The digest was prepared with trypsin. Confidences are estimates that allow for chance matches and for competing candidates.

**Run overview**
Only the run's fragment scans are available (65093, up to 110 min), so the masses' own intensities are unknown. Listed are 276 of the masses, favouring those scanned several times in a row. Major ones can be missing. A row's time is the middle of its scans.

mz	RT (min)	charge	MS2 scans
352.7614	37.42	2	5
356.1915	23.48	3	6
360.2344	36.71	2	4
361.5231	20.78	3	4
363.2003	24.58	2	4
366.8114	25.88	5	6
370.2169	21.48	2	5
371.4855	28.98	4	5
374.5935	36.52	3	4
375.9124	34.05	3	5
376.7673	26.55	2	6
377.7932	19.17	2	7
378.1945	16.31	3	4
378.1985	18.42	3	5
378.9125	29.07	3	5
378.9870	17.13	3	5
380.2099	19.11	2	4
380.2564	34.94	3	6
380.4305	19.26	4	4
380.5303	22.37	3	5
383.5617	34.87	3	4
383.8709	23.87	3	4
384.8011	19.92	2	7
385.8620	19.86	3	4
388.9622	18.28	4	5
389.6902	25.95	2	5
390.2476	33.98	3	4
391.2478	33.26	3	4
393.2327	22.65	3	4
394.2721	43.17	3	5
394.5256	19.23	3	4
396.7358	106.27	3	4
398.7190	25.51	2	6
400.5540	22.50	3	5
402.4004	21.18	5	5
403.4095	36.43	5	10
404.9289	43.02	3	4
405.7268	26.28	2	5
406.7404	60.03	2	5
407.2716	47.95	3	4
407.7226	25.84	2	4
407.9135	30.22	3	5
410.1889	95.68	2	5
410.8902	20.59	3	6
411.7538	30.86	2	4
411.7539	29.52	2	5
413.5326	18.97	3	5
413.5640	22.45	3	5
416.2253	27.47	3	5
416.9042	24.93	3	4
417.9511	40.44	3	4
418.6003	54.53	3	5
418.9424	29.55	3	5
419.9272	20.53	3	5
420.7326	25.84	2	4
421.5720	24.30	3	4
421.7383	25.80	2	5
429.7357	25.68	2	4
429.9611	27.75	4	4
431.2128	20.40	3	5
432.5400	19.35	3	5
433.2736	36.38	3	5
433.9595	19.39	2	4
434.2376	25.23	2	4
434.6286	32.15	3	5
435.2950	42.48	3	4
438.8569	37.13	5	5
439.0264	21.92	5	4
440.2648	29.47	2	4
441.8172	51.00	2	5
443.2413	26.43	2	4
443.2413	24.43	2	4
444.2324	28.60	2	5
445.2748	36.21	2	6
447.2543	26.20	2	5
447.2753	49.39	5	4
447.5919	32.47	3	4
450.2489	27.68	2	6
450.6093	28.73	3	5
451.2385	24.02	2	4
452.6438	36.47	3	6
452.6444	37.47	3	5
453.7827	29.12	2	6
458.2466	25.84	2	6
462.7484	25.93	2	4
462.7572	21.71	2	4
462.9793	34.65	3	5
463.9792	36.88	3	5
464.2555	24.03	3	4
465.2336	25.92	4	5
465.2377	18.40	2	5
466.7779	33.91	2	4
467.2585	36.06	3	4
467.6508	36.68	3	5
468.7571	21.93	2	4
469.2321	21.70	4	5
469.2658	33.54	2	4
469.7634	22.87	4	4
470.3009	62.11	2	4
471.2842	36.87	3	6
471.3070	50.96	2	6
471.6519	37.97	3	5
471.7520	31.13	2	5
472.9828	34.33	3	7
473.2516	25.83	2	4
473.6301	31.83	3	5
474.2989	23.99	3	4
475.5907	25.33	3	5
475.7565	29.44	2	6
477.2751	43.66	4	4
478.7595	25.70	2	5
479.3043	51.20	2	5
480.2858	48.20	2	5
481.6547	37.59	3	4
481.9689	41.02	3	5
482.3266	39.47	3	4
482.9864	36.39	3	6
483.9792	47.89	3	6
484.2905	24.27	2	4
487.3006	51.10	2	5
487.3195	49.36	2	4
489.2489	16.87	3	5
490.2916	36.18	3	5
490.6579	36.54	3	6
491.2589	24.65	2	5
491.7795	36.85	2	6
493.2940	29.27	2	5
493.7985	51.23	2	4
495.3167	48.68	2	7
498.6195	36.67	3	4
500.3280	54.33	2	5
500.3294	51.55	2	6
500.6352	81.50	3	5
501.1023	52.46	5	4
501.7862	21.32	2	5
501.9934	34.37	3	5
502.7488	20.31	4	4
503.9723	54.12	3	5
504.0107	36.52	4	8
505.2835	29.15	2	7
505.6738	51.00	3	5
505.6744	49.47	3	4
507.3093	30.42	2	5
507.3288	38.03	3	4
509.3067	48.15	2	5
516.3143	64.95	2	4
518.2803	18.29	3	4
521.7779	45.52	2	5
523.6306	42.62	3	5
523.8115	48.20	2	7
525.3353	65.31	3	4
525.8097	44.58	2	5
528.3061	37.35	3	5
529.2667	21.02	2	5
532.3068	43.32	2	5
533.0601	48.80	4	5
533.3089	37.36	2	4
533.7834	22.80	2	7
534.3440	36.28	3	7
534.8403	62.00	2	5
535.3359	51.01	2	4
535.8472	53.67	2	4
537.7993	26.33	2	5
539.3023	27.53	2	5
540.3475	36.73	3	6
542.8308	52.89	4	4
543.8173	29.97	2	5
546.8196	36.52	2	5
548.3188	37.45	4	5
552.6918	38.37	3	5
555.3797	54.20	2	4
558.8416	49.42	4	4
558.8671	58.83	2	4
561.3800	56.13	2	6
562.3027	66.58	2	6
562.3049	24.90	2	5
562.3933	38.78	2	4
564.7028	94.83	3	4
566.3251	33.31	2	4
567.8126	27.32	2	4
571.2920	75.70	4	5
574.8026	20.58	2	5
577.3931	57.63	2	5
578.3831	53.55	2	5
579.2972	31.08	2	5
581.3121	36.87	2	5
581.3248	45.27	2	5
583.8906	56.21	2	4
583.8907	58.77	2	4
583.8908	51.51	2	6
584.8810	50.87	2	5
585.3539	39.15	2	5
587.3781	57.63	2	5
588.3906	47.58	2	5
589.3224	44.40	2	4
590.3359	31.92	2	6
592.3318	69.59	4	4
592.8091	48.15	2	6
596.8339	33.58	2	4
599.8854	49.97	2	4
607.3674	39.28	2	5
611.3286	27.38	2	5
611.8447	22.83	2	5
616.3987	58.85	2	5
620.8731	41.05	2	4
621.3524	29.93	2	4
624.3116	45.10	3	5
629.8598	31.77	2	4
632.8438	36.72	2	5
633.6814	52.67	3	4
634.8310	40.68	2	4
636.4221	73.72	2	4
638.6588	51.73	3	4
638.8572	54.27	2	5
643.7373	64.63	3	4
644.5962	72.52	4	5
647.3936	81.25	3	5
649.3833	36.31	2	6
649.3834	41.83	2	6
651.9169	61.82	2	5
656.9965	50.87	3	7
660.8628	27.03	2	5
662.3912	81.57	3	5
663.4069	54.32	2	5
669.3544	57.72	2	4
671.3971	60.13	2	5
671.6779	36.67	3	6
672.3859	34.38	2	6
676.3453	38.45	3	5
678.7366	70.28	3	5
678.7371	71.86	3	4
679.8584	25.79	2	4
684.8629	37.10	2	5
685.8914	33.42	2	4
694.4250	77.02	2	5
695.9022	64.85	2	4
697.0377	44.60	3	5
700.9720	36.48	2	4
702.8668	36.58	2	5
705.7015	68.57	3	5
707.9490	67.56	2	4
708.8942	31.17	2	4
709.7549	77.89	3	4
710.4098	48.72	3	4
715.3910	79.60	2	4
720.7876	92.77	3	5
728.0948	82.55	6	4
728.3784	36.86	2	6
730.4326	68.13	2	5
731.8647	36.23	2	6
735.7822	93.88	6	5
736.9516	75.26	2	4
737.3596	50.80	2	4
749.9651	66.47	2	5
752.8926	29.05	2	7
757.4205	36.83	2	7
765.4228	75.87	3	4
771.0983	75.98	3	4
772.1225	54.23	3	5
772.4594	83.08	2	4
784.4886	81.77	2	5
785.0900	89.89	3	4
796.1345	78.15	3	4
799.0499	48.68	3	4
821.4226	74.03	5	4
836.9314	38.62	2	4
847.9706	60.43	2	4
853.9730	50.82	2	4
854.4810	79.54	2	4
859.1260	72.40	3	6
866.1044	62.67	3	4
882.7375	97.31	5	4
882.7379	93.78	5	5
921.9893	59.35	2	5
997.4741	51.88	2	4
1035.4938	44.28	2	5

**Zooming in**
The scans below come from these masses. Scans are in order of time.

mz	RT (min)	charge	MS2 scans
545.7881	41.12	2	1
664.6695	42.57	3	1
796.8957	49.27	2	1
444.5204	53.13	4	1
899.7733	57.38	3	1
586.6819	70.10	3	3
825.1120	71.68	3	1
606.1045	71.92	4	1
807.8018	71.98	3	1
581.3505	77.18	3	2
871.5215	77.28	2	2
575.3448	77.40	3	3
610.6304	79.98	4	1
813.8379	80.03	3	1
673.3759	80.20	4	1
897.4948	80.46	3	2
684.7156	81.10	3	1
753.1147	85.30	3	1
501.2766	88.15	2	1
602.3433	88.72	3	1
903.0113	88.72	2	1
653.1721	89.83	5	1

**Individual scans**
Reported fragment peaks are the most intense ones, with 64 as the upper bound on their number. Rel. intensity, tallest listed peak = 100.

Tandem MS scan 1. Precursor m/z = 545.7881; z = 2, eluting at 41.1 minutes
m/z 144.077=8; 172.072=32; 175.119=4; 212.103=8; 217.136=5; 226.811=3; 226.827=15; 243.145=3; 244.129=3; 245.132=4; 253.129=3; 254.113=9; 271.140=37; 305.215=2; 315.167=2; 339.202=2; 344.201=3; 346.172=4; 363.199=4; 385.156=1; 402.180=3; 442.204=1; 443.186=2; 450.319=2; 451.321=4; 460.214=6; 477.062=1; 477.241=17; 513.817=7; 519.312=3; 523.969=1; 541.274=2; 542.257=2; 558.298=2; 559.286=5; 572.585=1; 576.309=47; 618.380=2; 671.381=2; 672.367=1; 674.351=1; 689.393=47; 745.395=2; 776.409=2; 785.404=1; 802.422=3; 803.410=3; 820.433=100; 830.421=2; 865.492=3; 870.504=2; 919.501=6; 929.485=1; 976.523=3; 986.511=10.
First choice: NGVMIVNTSR
ID confidence: 0.99
Identified fragments:
y7	820.433
y6	689.393
y5	576.309
b3	271.140
b2	172.072
y4	477.241
b3-NH3	254.113
a2	144.077
y8	919.501
y4-NH3	460.214
internal MI-CO	217.136
y5-NH3	559.286
y1	175.119
y3	363.199
internal MI	245.132
y3-NH3	346.172
a3	243.145
y7-NH3	803.410
y7-H2O	802.422
y9	976.523
b3-H2O	253.129
internal VMI	344.201
b4	402.180
internal VNT	315.167
y5-H2O	558.298
y6-H2O	671.381
b4-NH3	385.156
y6-NH3	672.367

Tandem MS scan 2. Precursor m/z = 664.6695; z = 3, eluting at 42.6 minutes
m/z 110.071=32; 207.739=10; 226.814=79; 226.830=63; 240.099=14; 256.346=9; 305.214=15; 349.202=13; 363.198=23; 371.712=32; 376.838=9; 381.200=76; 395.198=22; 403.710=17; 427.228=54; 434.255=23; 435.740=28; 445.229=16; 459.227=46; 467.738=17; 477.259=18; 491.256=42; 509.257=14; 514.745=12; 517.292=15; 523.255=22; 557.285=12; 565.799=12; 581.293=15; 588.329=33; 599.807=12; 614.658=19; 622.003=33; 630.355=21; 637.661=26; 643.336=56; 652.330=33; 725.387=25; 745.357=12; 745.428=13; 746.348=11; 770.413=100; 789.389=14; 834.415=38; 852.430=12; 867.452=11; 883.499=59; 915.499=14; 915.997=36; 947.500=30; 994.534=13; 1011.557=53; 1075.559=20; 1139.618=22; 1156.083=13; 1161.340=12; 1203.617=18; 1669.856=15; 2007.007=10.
First choice: (tmtpro)-EM(ox)AHQQIGM(ox)EVLNR
ID confidence: 0.99
Identified fragments:
y7-CH4SO	770.413
y8-CH4SO	883.499
prec-CH4SO^3+	643.336
internal QQIG	427.228
y9-CH4SO	1011.557
b5^2+	459.227
y7	834.415
b3	652.330
b3-CH4SO	588.329
imm H	110.071
y8	947.500
b4-CH4SO	725.387
b1	434.255
y10-CH4SO	1139.618
b6^2+	523.255
b4^2+	395.198
y5	630.355
y9	1075.559
y10	1203.617
b2-CH4SO	517.292
tag ion	305.214
b2	581.293
b4	789.389
b12^2+	852.430
b6-NH3^2+	514.745
b10^2+	746.348

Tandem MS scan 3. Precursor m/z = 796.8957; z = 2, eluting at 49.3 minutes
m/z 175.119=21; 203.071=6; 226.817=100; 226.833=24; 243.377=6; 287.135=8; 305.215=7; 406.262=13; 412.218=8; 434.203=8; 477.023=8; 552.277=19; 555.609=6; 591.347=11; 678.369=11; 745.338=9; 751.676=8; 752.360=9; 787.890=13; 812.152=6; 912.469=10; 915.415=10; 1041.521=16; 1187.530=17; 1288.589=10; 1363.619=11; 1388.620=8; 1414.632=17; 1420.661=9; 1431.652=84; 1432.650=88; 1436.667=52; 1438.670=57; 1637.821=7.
First choice: (tmtpro)-TGQSYAETFER
ID confidence: 0.99
Identified fragments:
y1	175.119
y4	552.277
y10	1187.530
b7	1041.521
prec-H2O^2+	787.890
b1	406.262
b4	678.369
b3	591.347
b6	912.469
y7	915.415
y6	752.360
y3-NH3	434.203
y2-NH3	287.135
tag ion	305.215

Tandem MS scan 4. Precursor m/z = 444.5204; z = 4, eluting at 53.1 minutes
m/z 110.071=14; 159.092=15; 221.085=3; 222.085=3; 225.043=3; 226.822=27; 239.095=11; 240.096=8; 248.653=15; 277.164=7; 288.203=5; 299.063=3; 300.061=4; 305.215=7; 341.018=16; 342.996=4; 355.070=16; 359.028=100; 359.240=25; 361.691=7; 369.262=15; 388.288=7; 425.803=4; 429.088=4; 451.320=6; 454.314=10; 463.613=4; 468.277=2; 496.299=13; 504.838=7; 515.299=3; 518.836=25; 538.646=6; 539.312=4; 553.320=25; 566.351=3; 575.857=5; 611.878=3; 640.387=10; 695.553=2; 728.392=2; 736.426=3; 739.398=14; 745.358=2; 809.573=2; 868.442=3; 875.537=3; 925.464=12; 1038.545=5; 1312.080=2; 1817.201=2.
First choice: (tmtpro)-K(tmtpro)IGEWGHAIR
ID confidence: 0.99
Identified fragments:
y5	553.320
y3	359.240
b4^2+	518.836
imm W	159.092
b1^2+	369.262
y4^2+	248.653
imm H	110.071
y6	739.398
y4	496.299
y8	925.464
b3^2+	454.314
b6^2+	640.387
y5^2+	277.164
y6-NH3^2+	361.691
tag ion	305.215
y9	1038.545
y2	288.203
b2^2+	425.803
y7	868.442
b5^2+	611.878

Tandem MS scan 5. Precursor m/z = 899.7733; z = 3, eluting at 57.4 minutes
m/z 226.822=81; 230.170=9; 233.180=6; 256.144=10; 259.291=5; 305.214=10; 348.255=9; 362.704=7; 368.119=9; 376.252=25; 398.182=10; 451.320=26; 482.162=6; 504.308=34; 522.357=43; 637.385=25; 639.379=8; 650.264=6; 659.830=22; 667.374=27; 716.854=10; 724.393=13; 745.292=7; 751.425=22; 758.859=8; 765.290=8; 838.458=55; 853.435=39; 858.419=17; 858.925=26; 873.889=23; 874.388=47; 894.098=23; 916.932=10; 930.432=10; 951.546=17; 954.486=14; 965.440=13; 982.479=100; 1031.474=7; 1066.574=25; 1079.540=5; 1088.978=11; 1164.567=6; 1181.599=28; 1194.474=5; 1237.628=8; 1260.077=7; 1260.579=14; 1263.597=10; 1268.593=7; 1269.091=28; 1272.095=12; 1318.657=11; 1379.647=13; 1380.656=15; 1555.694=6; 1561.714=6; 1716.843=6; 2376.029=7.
First choice: (tmtpro)-AQYGEEPWNHDDLSNDAK(tmtpro)
ID confidence: 0.99
Identified fragments:
b6	982.479
y5	838.458
b12^2+ isotope	874.388
y2	522.357
b5	853.435
b2	504.308
y8	1181.599
b3	667.374
y1	451.320
y12^2+ isotope	858.925
b1	376.252
y3	637.385
y7	1066.574
prec-NH3^3+	894.098
b12^2+	873.889
y9^2+	659.830
y4	751.425
y12^2+	858.419
y6	951.546
b9 isotope	1380.656
a6	954.486
b4	724.393
b9	1379.647
y9	1318.657
tag ion	305.214
internal PWN	398.182
b13^2+	930.432
y10^2+	716.854
a1	348.255
internal HDD	368.119
a3	639.379
b10^2+	758.859
internal PWNHDD	765.290
y8-NH3	1164.567
internal PWNHD	650.264
internal NHDD	482.162
b7	1079.540

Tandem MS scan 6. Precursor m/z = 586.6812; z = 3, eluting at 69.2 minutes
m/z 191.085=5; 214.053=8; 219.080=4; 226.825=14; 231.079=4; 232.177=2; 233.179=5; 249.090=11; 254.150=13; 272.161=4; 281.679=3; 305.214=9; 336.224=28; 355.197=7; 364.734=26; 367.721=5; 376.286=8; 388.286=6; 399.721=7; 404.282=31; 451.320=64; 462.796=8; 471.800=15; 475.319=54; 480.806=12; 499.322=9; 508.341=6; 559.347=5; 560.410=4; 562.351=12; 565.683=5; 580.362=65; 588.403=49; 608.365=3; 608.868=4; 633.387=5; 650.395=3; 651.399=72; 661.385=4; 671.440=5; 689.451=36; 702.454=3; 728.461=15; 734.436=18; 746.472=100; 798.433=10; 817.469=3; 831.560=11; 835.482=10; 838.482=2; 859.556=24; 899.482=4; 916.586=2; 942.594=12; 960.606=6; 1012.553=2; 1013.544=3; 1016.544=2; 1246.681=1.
First choice: (tmtpro)-VALTGLTM(ox)AEK(tmtpro)
ID confidence: 0.99
Identified fragments:
b5	746.472
y3	651.399
y2	580.362
y1	451.320
b2	475.319
b3	588.403
b4	689.451
b1	404.282
b6	859.556
y4-CH4SO	734.436
b5-H2O	728.461
internal LTG-H2O	254.150
b7-H2O	942.594
y2-H2O	562.351
internal TM(ox)	249.090
a6	831.560
y4	798.433
y5-CH4SO	835.482
tag ion	305.214
a1	376.286
y4^2+	399.721
b7	960.606
y4-CH4SO^2+	367.721
internal M(ox)A-CO	191.085
b4-H2O	671.440
y3-H2O	633.387
internal M(ox)A	219.080
a3	560.410
y5	899.482
internal TM(ox)-H2O	231.079
internal LTG	272.161
y2-H2O^2+	281.679

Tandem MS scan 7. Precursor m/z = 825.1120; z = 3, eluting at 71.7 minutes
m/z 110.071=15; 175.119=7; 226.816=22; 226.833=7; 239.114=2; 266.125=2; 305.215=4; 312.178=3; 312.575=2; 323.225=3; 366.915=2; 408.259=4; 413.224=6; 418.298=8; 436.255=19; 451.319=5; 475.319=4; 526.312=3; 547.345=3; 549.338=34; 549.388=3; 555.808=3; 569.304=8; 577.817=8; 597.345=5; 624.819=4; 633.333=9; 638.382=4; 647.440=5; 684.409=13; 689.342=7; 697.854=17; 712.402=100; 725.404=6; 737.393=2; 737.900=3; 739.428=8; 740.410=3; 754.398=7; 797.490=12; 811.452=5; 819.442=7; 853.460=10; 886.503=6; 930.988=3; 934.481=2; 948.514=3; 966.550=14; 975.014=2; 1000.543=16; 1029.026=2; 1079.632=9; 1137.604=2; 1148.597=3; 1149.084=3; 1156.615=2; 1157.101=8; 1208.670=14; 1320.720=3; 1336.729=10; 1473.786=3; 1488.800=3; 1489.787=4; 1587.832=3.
First choice: (tmtpro)-LGYTFNHQELLQQALTHR
ID confidence: 0.99
Identified fragments:
b9^2+	697.854
b6	1000.543
imm H	110.071
y10	1208.670
y8	966.550
y7	853.460
y11	1336.729
b8^2+	633.333
y9	1079.632
b4	739.428
b1	418.298
b7^2+	569.304
b9-NH3^2+	689.342
prec-NH3^3+	819.442
y1	175.119
b10^2+	754.398
y6	725.404
b5	886.503
y3	413.224
y5	597.345
b3	638.382
b10-H2O	1489.787
b8-NH3^2+	624.819
b2	475.319
tag ion	305.215
y4	526.312
y12^2+ isotope	737.900
y2	312.178
y13	1587.832
y12	1473.786
y12^2+	737.393
internal HQ	266.125
b7	1137.604
internal TH	239.114

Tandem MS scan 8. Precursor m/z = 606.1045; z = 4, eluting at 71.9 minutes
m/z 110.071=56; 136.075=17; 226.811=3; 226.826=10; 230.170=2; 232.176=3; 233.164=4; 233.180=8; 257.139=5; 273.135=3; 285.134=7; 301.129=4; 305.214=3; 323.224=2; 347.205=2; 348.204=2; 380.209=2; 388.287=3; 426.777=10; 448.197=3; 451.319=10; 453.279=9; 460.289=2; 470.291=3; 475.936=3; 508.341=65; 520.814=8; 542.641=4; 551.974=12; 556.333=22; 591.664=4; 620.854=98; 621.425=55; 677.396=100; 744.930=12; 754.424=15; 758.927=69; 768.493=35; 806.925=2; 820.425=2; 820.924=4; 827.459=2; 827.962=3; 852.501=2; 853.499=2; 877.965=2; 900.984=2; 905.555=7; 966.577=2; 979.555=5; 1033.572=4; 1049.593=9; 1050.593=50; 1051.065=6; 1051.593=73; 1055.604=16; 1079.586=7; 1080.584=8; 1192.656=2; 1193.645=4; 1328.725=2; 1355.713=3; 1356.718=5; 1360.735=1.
First choice: (tmtpro)-K(tmtpro)DSTAELYHFIGK(tmtpro)
ID confidence: 0.99
Identified fragments:
b7^2+	677.396
b6^2+	620.854
y6-NH3	1051.593
b8^2+	758.927
y2	508.341
imm H	110.071
y3	621.425
y4	768.493
b5^2+	556.333
imm Y	136.075
b9^3+	551.974
b2^2+	426.777
y1	451.319
y5^2+	453.279
b4^2+	520.814
internal HF	285.134
y5	905.555
internal HF-CO	257.139
internal YH	301.129
tag ion	305.214
internal YH-CO	273.135
b3^2+	470.291
b9^2+ isotope	827.962
internal YHF	448.197
b9^2+	827.459
b10^2+	900.984

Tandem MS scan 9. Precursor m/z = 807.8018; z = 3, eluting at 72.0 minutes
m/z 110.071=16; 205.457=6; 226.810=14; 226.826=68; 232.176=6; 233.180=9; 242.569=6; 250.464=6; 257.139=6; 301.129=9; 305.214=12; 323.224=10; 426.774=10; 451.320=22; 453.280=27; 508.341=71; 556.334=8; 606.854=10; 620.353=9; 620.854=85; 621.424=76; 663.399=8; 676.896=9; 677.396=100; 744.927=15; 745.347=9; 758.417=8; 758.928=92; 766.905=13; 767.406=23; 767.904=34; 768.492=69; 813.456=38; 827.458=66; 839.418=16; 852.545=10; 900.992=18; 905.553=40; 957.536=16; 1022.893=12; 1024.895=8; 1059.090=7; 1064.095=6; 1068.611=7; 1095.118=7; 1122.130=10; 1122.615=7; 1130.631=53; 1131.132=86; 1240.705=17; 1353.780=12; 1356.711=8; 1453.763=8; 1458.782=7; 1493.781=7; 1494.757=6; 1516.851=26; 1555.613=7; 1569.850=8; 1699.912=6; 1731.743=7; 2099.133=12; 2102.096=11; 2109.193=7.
Same neutral mass as scan 8, at another charge and at about the same time. Recurring here: scan 8's b9^2+, b10^2+, y1, y2, y3, y4, y5 and y5^2+.
First choice: (tmtpro)-K(tmtpro)DSTAELYHFIGK(tmtpro)
ID confidence: 0.99
Identified fragments:
b7^2+	677.396
b8^2+	758.928
b6^2+	620.854
y3	621.424
y2	508.341
y4	768.492
b9^2+	827.458
y5	905.553
y5^2+	453.280
b8	1516.851
y1	451.320
b10^2+	900.992
b6	1240.705
imm H	110.071
b11^2+	957.536
tag ion	305.214
b7	1353.780
b2	852.545
b2^2+	426.774
internal YH	301.129
b5^2+	556.334
y11	1569.850
y6	1068.611

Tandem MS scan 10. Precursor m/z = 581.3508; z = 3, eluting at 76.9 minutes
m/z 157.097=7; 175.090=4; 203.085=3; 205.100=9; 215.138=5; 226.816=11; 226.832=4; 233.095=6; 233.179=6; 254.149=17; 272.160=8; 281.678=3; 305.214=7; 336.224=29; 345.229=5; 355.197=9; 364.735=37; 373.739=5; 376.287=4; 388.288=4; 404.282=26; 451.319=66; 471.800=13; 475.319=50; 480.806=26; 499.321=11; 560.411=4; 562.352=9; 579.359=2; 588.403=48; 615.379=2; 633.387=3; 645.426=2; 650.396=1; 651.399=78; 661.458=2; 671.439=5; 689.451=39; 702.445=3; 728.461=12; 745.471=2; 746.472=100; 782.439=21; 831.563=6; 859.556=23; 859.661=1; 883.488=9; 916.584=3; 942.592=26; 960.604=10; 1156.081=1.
Relative to scan 6, this peptide measures about 15.99 Da lighter. The peaks in common include that scan's b2, b3, b4, b5, b6, b7, y1 and y3. Moved by the same mass: that scan's y4 to 782.439, y5 to 883.488.
First choice: (tmtpro)-VALTGLTMAEK(tmtpro)
ID confidence: 0.99
Identified fragments:
b5	746.472
y3	651.399
y1	451.319
b2	475.319
b3	588.403
b4	689.451
b7-H2O	942.592
b1	404.282
b6	859.556
y4	782.439
internal LTG-H2O	254.149
b5-H2O	728.461
b7	960.604
y2-H2O	562.352
internal TM-CO	205.100
y5	883.488
internal LTG	272.160
tag ion	305.214
internal TM	233.095
a6	831.563
internal LT	215.138
b4-H2O	671.439
a1	376.287
internal MA-CO	175.090
a3	560.411
internal MA	203.085
y2-H2O^2+	281.678
y3-H2O	633.387
a4	661.458

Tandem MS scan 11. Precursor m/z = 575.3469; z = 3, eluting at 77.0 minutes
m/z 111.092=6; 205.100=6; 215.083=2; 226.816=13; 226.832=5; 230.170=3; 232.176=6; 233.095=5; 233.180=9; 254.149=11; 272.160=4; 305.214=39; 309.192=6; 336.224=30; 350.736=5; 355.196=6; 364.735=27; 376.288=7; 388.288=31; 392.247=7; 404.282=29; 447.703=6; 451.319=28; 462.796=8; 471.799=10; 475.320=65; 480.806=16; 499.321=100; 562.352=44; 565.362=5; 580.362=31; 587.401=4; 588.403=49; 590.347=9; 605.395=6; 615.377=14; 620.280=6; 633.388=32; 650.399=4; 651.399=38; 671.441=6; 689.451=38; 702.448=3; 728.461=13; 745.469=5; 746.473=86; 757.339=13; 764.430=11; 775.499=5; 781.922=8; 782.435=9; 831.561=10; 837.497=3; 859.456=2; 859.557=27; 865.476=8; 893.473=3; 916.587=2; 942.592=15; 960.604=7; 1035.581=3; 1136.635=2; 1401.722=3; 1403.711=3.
First choice: unidentified

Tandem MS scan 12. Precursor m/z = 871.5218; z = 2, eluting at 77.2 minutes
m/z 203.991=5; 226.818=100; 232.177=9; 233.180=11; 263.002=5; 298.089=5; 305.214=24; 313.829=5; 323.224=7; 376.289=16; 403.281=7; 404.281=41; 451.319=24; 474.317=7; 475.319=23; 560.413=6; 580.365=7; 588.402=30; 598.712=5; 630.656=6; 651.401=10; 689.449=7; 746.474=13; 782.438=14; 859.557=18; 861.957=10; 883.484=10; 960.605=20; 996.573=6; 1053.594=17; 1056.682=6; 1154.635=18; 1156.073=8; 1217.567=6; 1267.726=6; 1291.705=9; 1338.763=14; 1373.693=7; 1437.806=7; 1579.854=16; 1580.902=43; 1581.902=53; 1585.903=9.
The same neutral mass as scan 10, at another charge and at about the same time. Recurring here: that scan's b4, b5, b6, b7, y1, y3, y4 and y5.
First choice: (tmtpro)-VALTGLTMAEK(tmtpro)
ID confidence: 0.99
Identified fragments:
b1	404.281
b3	588.402
y1	451.319
tag ion	305.214
b2	475.319
b7	960.605
y8	1154.635
b6	859.557
y7	1053.594
a1	376.289
y10	1338.763
y4	782.438
b5	746.474
y3	651.401
y5	883.484
b4	689.449
y2	580.365
y9	1267.726
a3	560.413
y6	996.573

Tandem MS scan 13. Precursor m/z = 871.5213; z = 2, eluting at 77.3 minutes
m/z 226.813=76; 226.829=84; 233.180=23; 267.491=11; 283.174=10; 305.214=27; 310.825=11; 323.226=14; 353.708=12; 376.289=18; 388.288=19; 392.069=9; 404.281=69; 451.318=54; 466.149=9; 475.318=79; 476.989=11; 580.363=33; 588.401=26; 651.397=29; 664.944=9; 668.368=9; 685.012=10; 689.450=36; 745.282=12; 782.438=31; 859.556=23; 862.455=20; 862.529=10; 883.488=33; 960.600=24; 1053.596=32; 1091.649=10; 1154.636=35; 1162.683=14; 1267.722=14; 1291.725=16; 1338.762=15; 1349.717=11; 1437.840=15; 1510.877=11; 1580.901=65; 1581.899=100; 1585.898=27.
Same precursor as scan 12 and at about the same time. Shared peaks include scan 12's y2, y3, y4, y5, y7, y8, y9 and y10.
First choice: (tmtpro)-VALTGLTMAEK(tmtpro)
ID confidence: 0.99
Identified fragments:
b2	475.318
b1	404.281
y1	451.318
b4	689.450
y8	1154.636
y2	580.363
y5	883.488
y7	1053.596
y4	782.438
y3	651.397
tag ion	305.214
b3	588.401
b7	960.600
b6	859.556
a1	376.289
b10	1291.725
y10	1338.762
y9	1267.722
b9	1162.683
b8	1091.649

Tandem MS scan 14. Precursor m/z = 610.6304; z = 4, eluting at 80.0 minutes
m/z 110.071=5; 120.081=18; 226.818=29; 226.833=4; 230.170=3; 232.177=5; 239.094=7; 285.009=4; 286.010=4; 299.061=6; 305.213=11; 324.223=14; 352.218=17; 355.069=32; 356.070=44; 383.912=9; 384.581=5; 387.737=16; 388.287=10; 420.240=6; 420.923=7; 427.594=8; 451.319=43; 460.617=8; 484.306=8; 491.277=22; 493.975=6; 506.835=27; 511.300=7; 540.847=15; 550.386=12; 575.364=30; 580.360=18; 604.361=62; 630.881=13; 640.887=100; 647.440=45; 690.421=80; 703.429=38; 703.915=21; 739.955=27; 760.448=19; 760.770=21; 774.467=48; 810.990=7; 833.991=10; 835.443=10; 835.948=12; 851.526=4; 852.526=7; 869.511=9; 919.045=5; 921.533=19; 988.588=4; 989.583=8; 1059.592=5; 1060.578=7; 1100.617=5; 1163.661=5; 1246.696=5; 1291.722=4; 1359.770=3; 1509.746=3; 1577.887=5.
First choice: (tmtpro)-TK(tmtpro)ELAEVVAAATPVK(tmtpro)
ID confidence: 0.99
Identified fragments:
b6^2+	640.887
b7^2+	690.421
y3	647.440
y1	451.319
b8^2+	739.955
b4^2+	540.847
y3^2+	324.223
y2	550.386
tag ion	305.213
b3^2+	484.306
b10^2+	810.990
Probably mixed in: (tmtpro)-DALVAFLEQHK(tmtpro)EK(tmtpro) (4+, m/z 610.86): b2 491.277, y2 580.360, b3 604.361, b4 703.429, b5 774.467, b6 921.533, b8 1163.661, b9 1291.722

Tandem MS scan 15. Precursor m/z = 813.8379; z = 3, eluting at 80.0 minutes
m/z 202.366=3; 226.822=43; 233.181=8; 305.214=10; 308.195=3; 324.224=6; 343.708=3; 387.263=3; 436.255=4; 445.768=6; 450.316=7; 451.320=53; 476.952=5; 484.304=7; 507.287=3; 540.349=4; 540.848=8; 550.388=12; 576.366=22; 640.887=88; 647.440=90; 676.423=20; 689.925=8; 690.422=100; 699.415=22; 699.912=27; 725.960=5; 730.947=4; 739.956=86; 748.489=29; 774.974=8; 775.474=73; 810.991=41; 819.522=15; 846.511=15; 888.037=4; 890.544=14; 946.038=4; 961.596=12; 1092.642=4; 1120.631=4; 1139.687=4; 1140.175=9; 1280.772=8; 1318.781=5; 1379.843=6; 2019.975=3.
Same neutral mass as scan 14, in a different charge state and at about the same time. Recurring here: scan 14's b6^2+, b7^2+, b8^2+, b10^2+, y1, y2, y3 and y3^2+.
First choice: (tmtpro)-TK(tmtpro)ELAEVVAAATPVK(tmtpro)
ID confidence: 0.99
Identified fragments:
b7^2+	690.422
y3	647.440
b6^2+	640.887
b8^2+	739.956
b9^2+	775.474
y1	451.320
b10^2+	810.991
y4	748.489
b5^2+	576.366
y5	819.522
b11^2+	846.511
y2	550.388
y7	961.596
tag ion	305.214
b4^2+	540.848
b6	1280.772
b3^2+	484.304
y3^2+	324.224
b7	1379.843
b8-H2O^2+	730.947
b12-H2O^2+	888.037

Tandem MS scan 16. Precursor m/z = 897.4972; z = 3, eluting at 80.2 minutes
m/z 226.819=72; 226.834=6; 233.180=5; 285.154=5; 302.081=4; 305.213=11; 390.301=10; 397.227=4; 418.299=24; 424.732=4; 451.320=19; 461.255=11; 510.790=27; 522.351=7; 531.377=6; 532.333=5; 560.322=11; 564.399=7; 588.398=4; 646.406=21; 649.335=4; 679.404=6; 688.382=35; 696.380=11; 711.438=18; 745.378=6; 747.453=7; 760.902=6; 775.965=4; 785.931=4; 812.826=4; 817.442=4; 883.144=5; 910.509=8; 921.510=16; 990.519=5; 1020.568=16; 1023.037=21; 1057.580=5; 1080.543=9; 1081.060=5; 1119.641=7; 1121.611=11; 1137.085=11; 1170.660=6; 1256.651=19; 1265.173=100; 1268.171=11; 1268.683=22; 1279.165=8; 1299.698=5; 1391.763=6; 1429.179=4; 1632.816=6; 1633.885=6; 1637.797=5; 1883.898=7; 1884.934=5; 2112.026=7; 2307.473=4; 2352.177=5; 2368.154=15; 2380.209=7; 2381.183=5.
First choice: (tmtpro)-ILDTYFIEGGRPANQPYK(tmtpro)
ID confidence: 0.99
Identified fragments:
b1	418.299
b3	646.406
y15^2+	1023.037
y1	451.320
y3	711.438
y10^2+	696.380
y17^2+	1137.085
tag ion	305.213
y7	1121.611
a1	390.301
y16^2+	1080.543
b5	910.509
b4	747.453
b2	531.377
b7	1170.660
y11^2+	760.902
y10	1391.763
y12	1633.885
b6	1057.580
b8	1299.698
b15^2+	990.519
y12^2+	817.442

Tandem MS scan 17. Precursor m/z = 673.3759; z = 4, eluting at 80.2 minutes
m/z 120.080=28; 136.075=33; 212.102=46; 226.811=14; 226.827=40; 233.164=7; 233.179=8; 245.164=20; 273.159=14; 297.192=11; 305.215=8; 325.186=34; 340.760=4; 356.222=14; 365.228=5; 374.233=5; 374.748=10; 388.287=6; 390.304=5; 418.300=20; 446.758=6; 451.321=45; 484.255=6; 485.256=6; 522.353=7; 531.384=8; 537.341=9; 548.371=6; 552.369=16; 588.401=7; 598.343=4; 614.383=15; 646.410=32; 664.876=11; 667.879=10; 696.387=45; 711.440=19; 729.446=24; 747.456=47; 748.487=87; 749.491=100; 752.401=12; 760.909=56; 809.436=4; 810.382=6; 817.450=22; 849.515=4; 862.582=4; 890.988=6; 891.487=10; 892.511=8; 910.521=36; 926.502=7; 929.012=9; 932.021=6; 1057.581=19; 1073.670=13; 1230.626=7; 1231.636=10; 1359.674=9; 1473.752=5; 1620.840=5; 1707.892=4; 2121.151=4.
Same neutral mass as scan 16, in a different charge state and at about the same time. Recurring here: scan 16's b4, b5, b6, y1, y3, y10^2+, y11^2+ and y12^2+.
First choice: (tmtpro)-ILDTYFIEGGRPANQPYK(tmtpro)
ID confidence: 0.99
Identified fragments:
y11^2+	760.909
b4	747.456
y10^2+	696.387
y1	451.321
b5	910.521
imm Y	136.075
b3	646.410
imm F	120.080
b4-H2O	729.446
y12^2+	817.450
b1	418.300
y3	711.440
b6	1057.581
y2	614.383
y3^2+	356.222
y11-NH3^2+	752.401
y13^2+ isotope	891.487
y9^2+	667.879
tag ion	305.215
b5-H2O	892.511
b2	531.384
b14^2+	926.502
y13^2+	890.988
a1	390.304

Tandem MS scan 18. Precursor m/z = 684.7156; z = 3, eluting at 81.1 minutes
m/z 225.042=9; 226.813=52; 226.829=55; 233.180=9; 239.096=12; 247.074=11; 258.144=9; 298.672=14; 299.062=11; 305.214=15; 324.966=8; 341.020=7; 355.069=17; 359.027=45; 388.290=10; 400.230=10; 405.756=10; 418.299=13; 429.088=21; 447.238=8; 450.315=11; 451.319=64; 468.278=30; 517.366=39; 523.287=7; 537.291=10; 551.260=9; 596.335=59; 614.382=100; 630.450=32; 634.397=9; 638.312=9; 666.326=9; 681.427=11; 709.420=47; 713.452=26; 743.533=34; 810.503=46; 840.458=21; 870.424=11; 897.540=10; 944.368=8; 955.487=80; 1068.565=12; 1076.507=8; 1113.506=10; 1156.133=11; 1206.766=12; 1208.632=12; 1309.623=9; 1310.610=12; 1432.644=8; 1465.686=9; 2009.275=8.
First choice: (tmtpro)-YQLMDLSSPVYK(tmtpro)
ID confidence: 0.99
Identified fragments:
y2	614.382
b5	955.487
y1	451.319
b2	596.335
b3	709.420
y4	810.503
b1	468.278
y3	713.452
b4	840.458
tag ion	305.214
b6	1068.565
internal MD	247.074
a3	681.427
y4^2+	405.756
y5	897.540

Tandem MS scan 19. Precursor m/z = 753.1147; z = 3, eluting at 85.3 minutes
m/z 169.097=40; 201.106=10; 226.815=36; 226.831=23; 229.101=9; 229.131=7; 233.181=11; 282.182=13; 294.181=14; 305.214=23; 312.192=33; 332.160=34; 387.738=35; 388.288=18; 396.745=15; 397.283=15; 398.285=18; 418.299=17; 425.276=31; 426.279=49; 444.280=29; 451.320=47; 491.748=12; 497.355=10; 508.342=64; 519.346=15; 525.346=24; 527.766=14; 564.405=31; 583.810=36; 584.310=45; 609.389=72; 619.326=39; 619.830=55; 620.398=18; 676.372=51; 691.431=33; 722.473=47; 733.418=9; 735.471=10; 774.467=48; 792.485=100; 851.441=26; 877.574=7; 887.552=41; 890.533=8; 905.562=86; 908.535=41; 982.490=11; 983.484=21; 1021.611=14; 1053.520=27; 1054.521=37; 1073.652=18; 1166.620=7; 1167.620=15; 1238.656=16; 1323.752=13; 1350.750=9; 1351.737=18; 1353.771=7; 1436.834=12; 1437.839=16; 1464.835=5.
First choice: (tmtpro)-TLTATLPAYLN(deam)ALTGK(tmtpro)
ID confidence: 0.98
Identified fragments:
b5	792.485
b6	905.562
y3	609.389
y2	508.342
b5-H2O	774.467
y4	722.473
y1	451.320
b6-H2O	887.552
y6	908.535
internal PAY	332.160
internal TLP	312.192
b4	691.431
tag ion	305.214
b8	1073.652
b3	620.398
a11 isotope	1437.839
b2	519.346
internal TLP-H2O	294.181
y7	1021.611
internal LPA	282.182
a11	1436.834
y6-H2O	890.533
b11	1464.835

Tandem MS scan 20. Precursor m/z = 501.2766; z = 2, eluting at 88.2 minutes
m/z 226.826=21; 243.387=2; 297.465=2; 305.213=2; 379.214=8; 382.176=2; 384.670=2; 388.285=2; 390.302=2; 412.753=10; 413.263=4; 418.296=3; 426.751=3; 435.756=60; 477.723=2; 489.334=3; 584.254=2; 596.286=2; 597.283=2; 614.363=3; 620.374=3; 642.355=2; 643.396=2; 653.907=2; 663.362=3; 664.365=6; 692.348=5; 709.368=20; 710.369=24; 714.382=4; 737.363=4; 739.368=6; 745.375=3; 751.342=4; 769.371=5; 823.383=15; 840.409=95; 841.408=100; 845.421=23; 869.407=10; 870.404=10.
First choice: none found

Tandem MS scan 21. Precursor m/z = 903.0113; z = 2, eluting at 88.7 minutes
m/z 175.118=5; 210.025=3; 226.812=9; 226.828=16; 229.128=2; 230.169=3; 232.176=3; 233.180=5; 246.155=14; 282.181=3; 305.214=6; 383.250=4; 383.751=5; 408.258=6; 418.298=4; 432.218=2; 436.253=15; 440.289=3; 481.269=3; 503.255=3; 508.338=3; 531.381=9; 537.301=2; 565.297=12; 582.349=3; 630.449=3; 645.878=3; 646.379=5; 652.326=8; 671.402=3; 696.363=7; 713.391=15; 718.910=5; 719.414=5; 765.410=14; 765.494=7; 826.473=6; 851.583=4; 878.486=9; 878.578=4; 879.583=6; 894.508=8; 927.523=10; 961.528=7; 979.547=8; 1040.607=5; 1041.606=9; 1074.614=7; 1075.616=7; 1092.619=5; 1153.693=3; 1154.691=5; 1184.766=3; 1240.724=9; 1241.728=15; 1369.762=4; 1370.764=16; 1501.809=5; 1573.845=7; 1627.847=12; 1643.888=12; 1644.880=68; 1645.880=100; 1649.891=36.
First choice: (tmtpro)-MESLLTLPLAGEAR
ID confidence: 0.99
Identified fragments:
y7	713.391
b1	436.253
y2	246.155
b4	765.410
b2	565.297
y9	927.523
y12	1240.724
b5	878.486
b3	652.326
b6	979.547
b7-H2O isotope	1075.616
y7-NH3	696.363
b6-H2O	961.528
b7-H2O	1074.614
a1	408.258
tag ion	305.214
y8	826.473
y1	175.118
y10	1040.607
b7	1092.619
y13	1369.762
y11	1153.693
y5	503.255
internal PLA	282.181
y4	432.218
y2-NH3	229.128
a2	537.301

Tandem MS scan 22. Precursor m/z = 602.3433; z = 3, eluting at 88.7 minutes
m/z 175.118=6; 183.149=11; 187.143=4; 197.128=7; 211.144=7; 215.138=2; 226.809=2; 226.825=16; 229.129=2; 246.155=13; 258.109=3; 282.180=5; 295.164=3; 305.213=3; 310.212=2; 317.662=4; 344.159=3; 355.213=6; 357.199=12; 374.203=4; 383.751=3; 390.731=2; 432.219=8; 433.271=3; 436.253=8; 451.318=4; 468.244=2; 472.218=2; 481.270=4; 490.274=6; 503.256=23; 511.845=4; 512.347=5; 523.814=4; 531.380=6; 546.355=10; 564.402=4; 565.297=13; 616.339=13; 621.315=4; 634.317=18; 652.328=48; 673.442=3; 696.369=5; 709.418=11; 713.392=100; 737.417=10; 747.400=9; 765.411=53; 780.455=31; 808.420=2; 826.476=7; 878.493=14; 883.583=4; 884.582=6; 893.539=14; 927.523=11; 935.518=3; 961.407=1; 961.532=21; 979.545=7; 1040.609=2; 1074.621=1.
Same neutral mass as scan 21, at another charge and at about the same time. The peaks in common include that scan's y1, y2, y4, y5, y7, y8, y9 and y10.
First choice: (tmtpro)-MESLLTLPLAGEAR
ID confidence: 0.99
Identified fragments:
y7	713.392
b4	765.411
b3	652.328
y5	503.256
b6-H2O	961.532
b3-H2O	634.317
b5	878.493
y6	616.339
y2	246.155
b2	565.297
y7^2+	357.199
y9	927.523
internal LP-CO	183.149
a4	737.417
b4-H2O	747.400
y4	432.219
b1	436.253
internal LP	211.144
y8	826.476
b6	979.545
internal LT-H2O	197.128
y1	175.118
y7-NH3	696.369
internal PLA	282.180
internal LT-CO	187.143
tag ion	305.213
internal AGE	258.109
internal PLAGE	468.244
y10	1040.609
y2-NH3	229.129
internal LT	215.138
b7-H2O	1074.621

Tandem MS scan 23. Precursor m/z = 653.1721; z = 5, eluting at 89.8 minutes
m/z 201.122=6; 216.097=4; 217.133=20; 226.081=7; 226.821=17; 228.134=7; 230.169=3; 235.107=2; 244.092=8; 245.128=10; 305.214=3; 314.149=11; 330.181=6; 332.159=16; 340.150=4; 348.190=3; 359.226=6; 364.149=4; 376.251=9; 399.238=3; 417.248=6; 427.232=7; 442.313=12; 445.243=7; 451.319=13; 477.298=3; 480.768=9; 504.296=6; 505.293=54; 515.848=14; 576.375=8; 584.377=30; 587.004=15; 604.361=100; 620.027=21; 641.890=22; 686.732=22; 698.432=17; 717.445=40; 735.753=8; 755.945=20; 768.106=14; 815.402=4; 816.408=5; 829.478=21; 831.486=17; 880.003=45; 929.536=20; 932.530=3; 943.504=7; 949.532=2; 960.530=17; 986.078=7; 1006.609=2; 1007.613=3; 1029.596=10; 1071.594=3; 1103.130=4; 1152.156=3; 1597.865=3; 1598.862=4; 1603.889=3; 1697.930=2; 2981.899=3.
First choice: (tmtpro)-AEVLNEPFSLVTFDIDHFK(tmtpro)K(tmtpro)
ID confidence: 0.99
Identified fragments:
b3	604.361
b2	505.293
y9^2+	880.003
b4	717.445
y4^2+	584.377
y5^2+	641.890
y12^3+	686.732
y8^2+	829.478
y10^3+	620.027
internal PF-CO	217.133
y7^2+	755.945
y10^2+	929.536
b5	831.486
b6	960.530
y6^2+	698.432
internal PFS	332.159
y9^3+	587.004
y3^2+	515.848
y14^3+	768.106
y1	451.319
y2^2+	442.313
internal PFS-H2O	314.149
internal PF	245.128
y12^2+	1029.596
b1	376.251
y13^3+	735.753
internal NE	244.092
internal PFSL	445.243
internal NE-H2O	226.081
internal LN	228.134
y11^2+	986.078
b6-NH3	943.504
y7^3+	504.296
internal SL	201.122
internal FSL-H2O	330.181
internal TFD	364.149
internal NE-CO	216.097
y13^2+	1103.130
a6	932.530
a2	477.298
internal FSL	348.190
tag ion	305.214
internal FS	235.107

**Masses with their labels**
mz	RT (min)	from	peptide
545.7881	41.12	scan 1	NGVMIVNTSR
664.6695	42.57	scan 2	(tmtpro)-EM(ox)AHQQIGM(ox)EVLNR
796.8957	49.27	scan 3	(tmtpro)-TGQSYAETFER
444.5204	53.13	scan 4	(tmtpro)-K(tmtpro)IGEWGHAIR
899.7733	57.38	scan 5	(tmtpro)-AQYGEEPWNHDDLSNDAK(tmtpro)
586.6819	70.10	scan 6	(tmtpro)-VALTGLTM(ox)AEK(tmtpro)
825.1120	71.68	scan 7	(tmtpro)-LGYTFNHQELLQQALTHR
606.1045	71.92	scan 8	(tmtpro)-K(tmtpro)DSTAELYHFIGK(tmtpro)
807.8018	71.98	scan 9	(tmtpro)-K(tmtpro)DSTAELYHFIGK(tmtpro)
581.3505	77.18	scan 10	(tmtpro)-VALTGLTMAEK(tmtpro)
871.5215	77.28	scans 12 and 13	(tmtpro)-VALTGLTMAEK(tmtpro)
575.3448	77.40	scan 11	unassigned
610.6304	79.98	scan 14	(tmtpro)-TK(tmtpro)ELAEVVAAATPVK(tmtpro)
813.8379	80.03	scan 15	(tmtpro)-TK(tmtpro)ELAEVVAAATPVK(tmtpro)
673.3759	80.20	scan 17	(tmtpro)-ILDTYFIEGGRPANQPYK(tmtpro)
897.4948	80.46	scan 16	(tmtpro)-ILDTYFIEGGRPANQPYK(tmtpro)
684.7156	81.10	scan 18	(tmtpro)-YQLMDLSSPVYK(tmtpro)
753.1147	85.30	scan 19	(tmtpro)-TLTATLPAYLN(deam)ALTGK(tmtpro)
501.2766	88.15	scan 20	unassigned
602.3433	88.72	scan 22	(tmtpro)-MESLLTLPLAGEAR
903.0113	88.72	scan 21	(tmtpro)-MESLLTLPLAGEAR
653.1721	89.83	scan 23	(tmtpro)-AEVLNEPFSLVTFDIDHFK(tmtpro)K(tmtpro)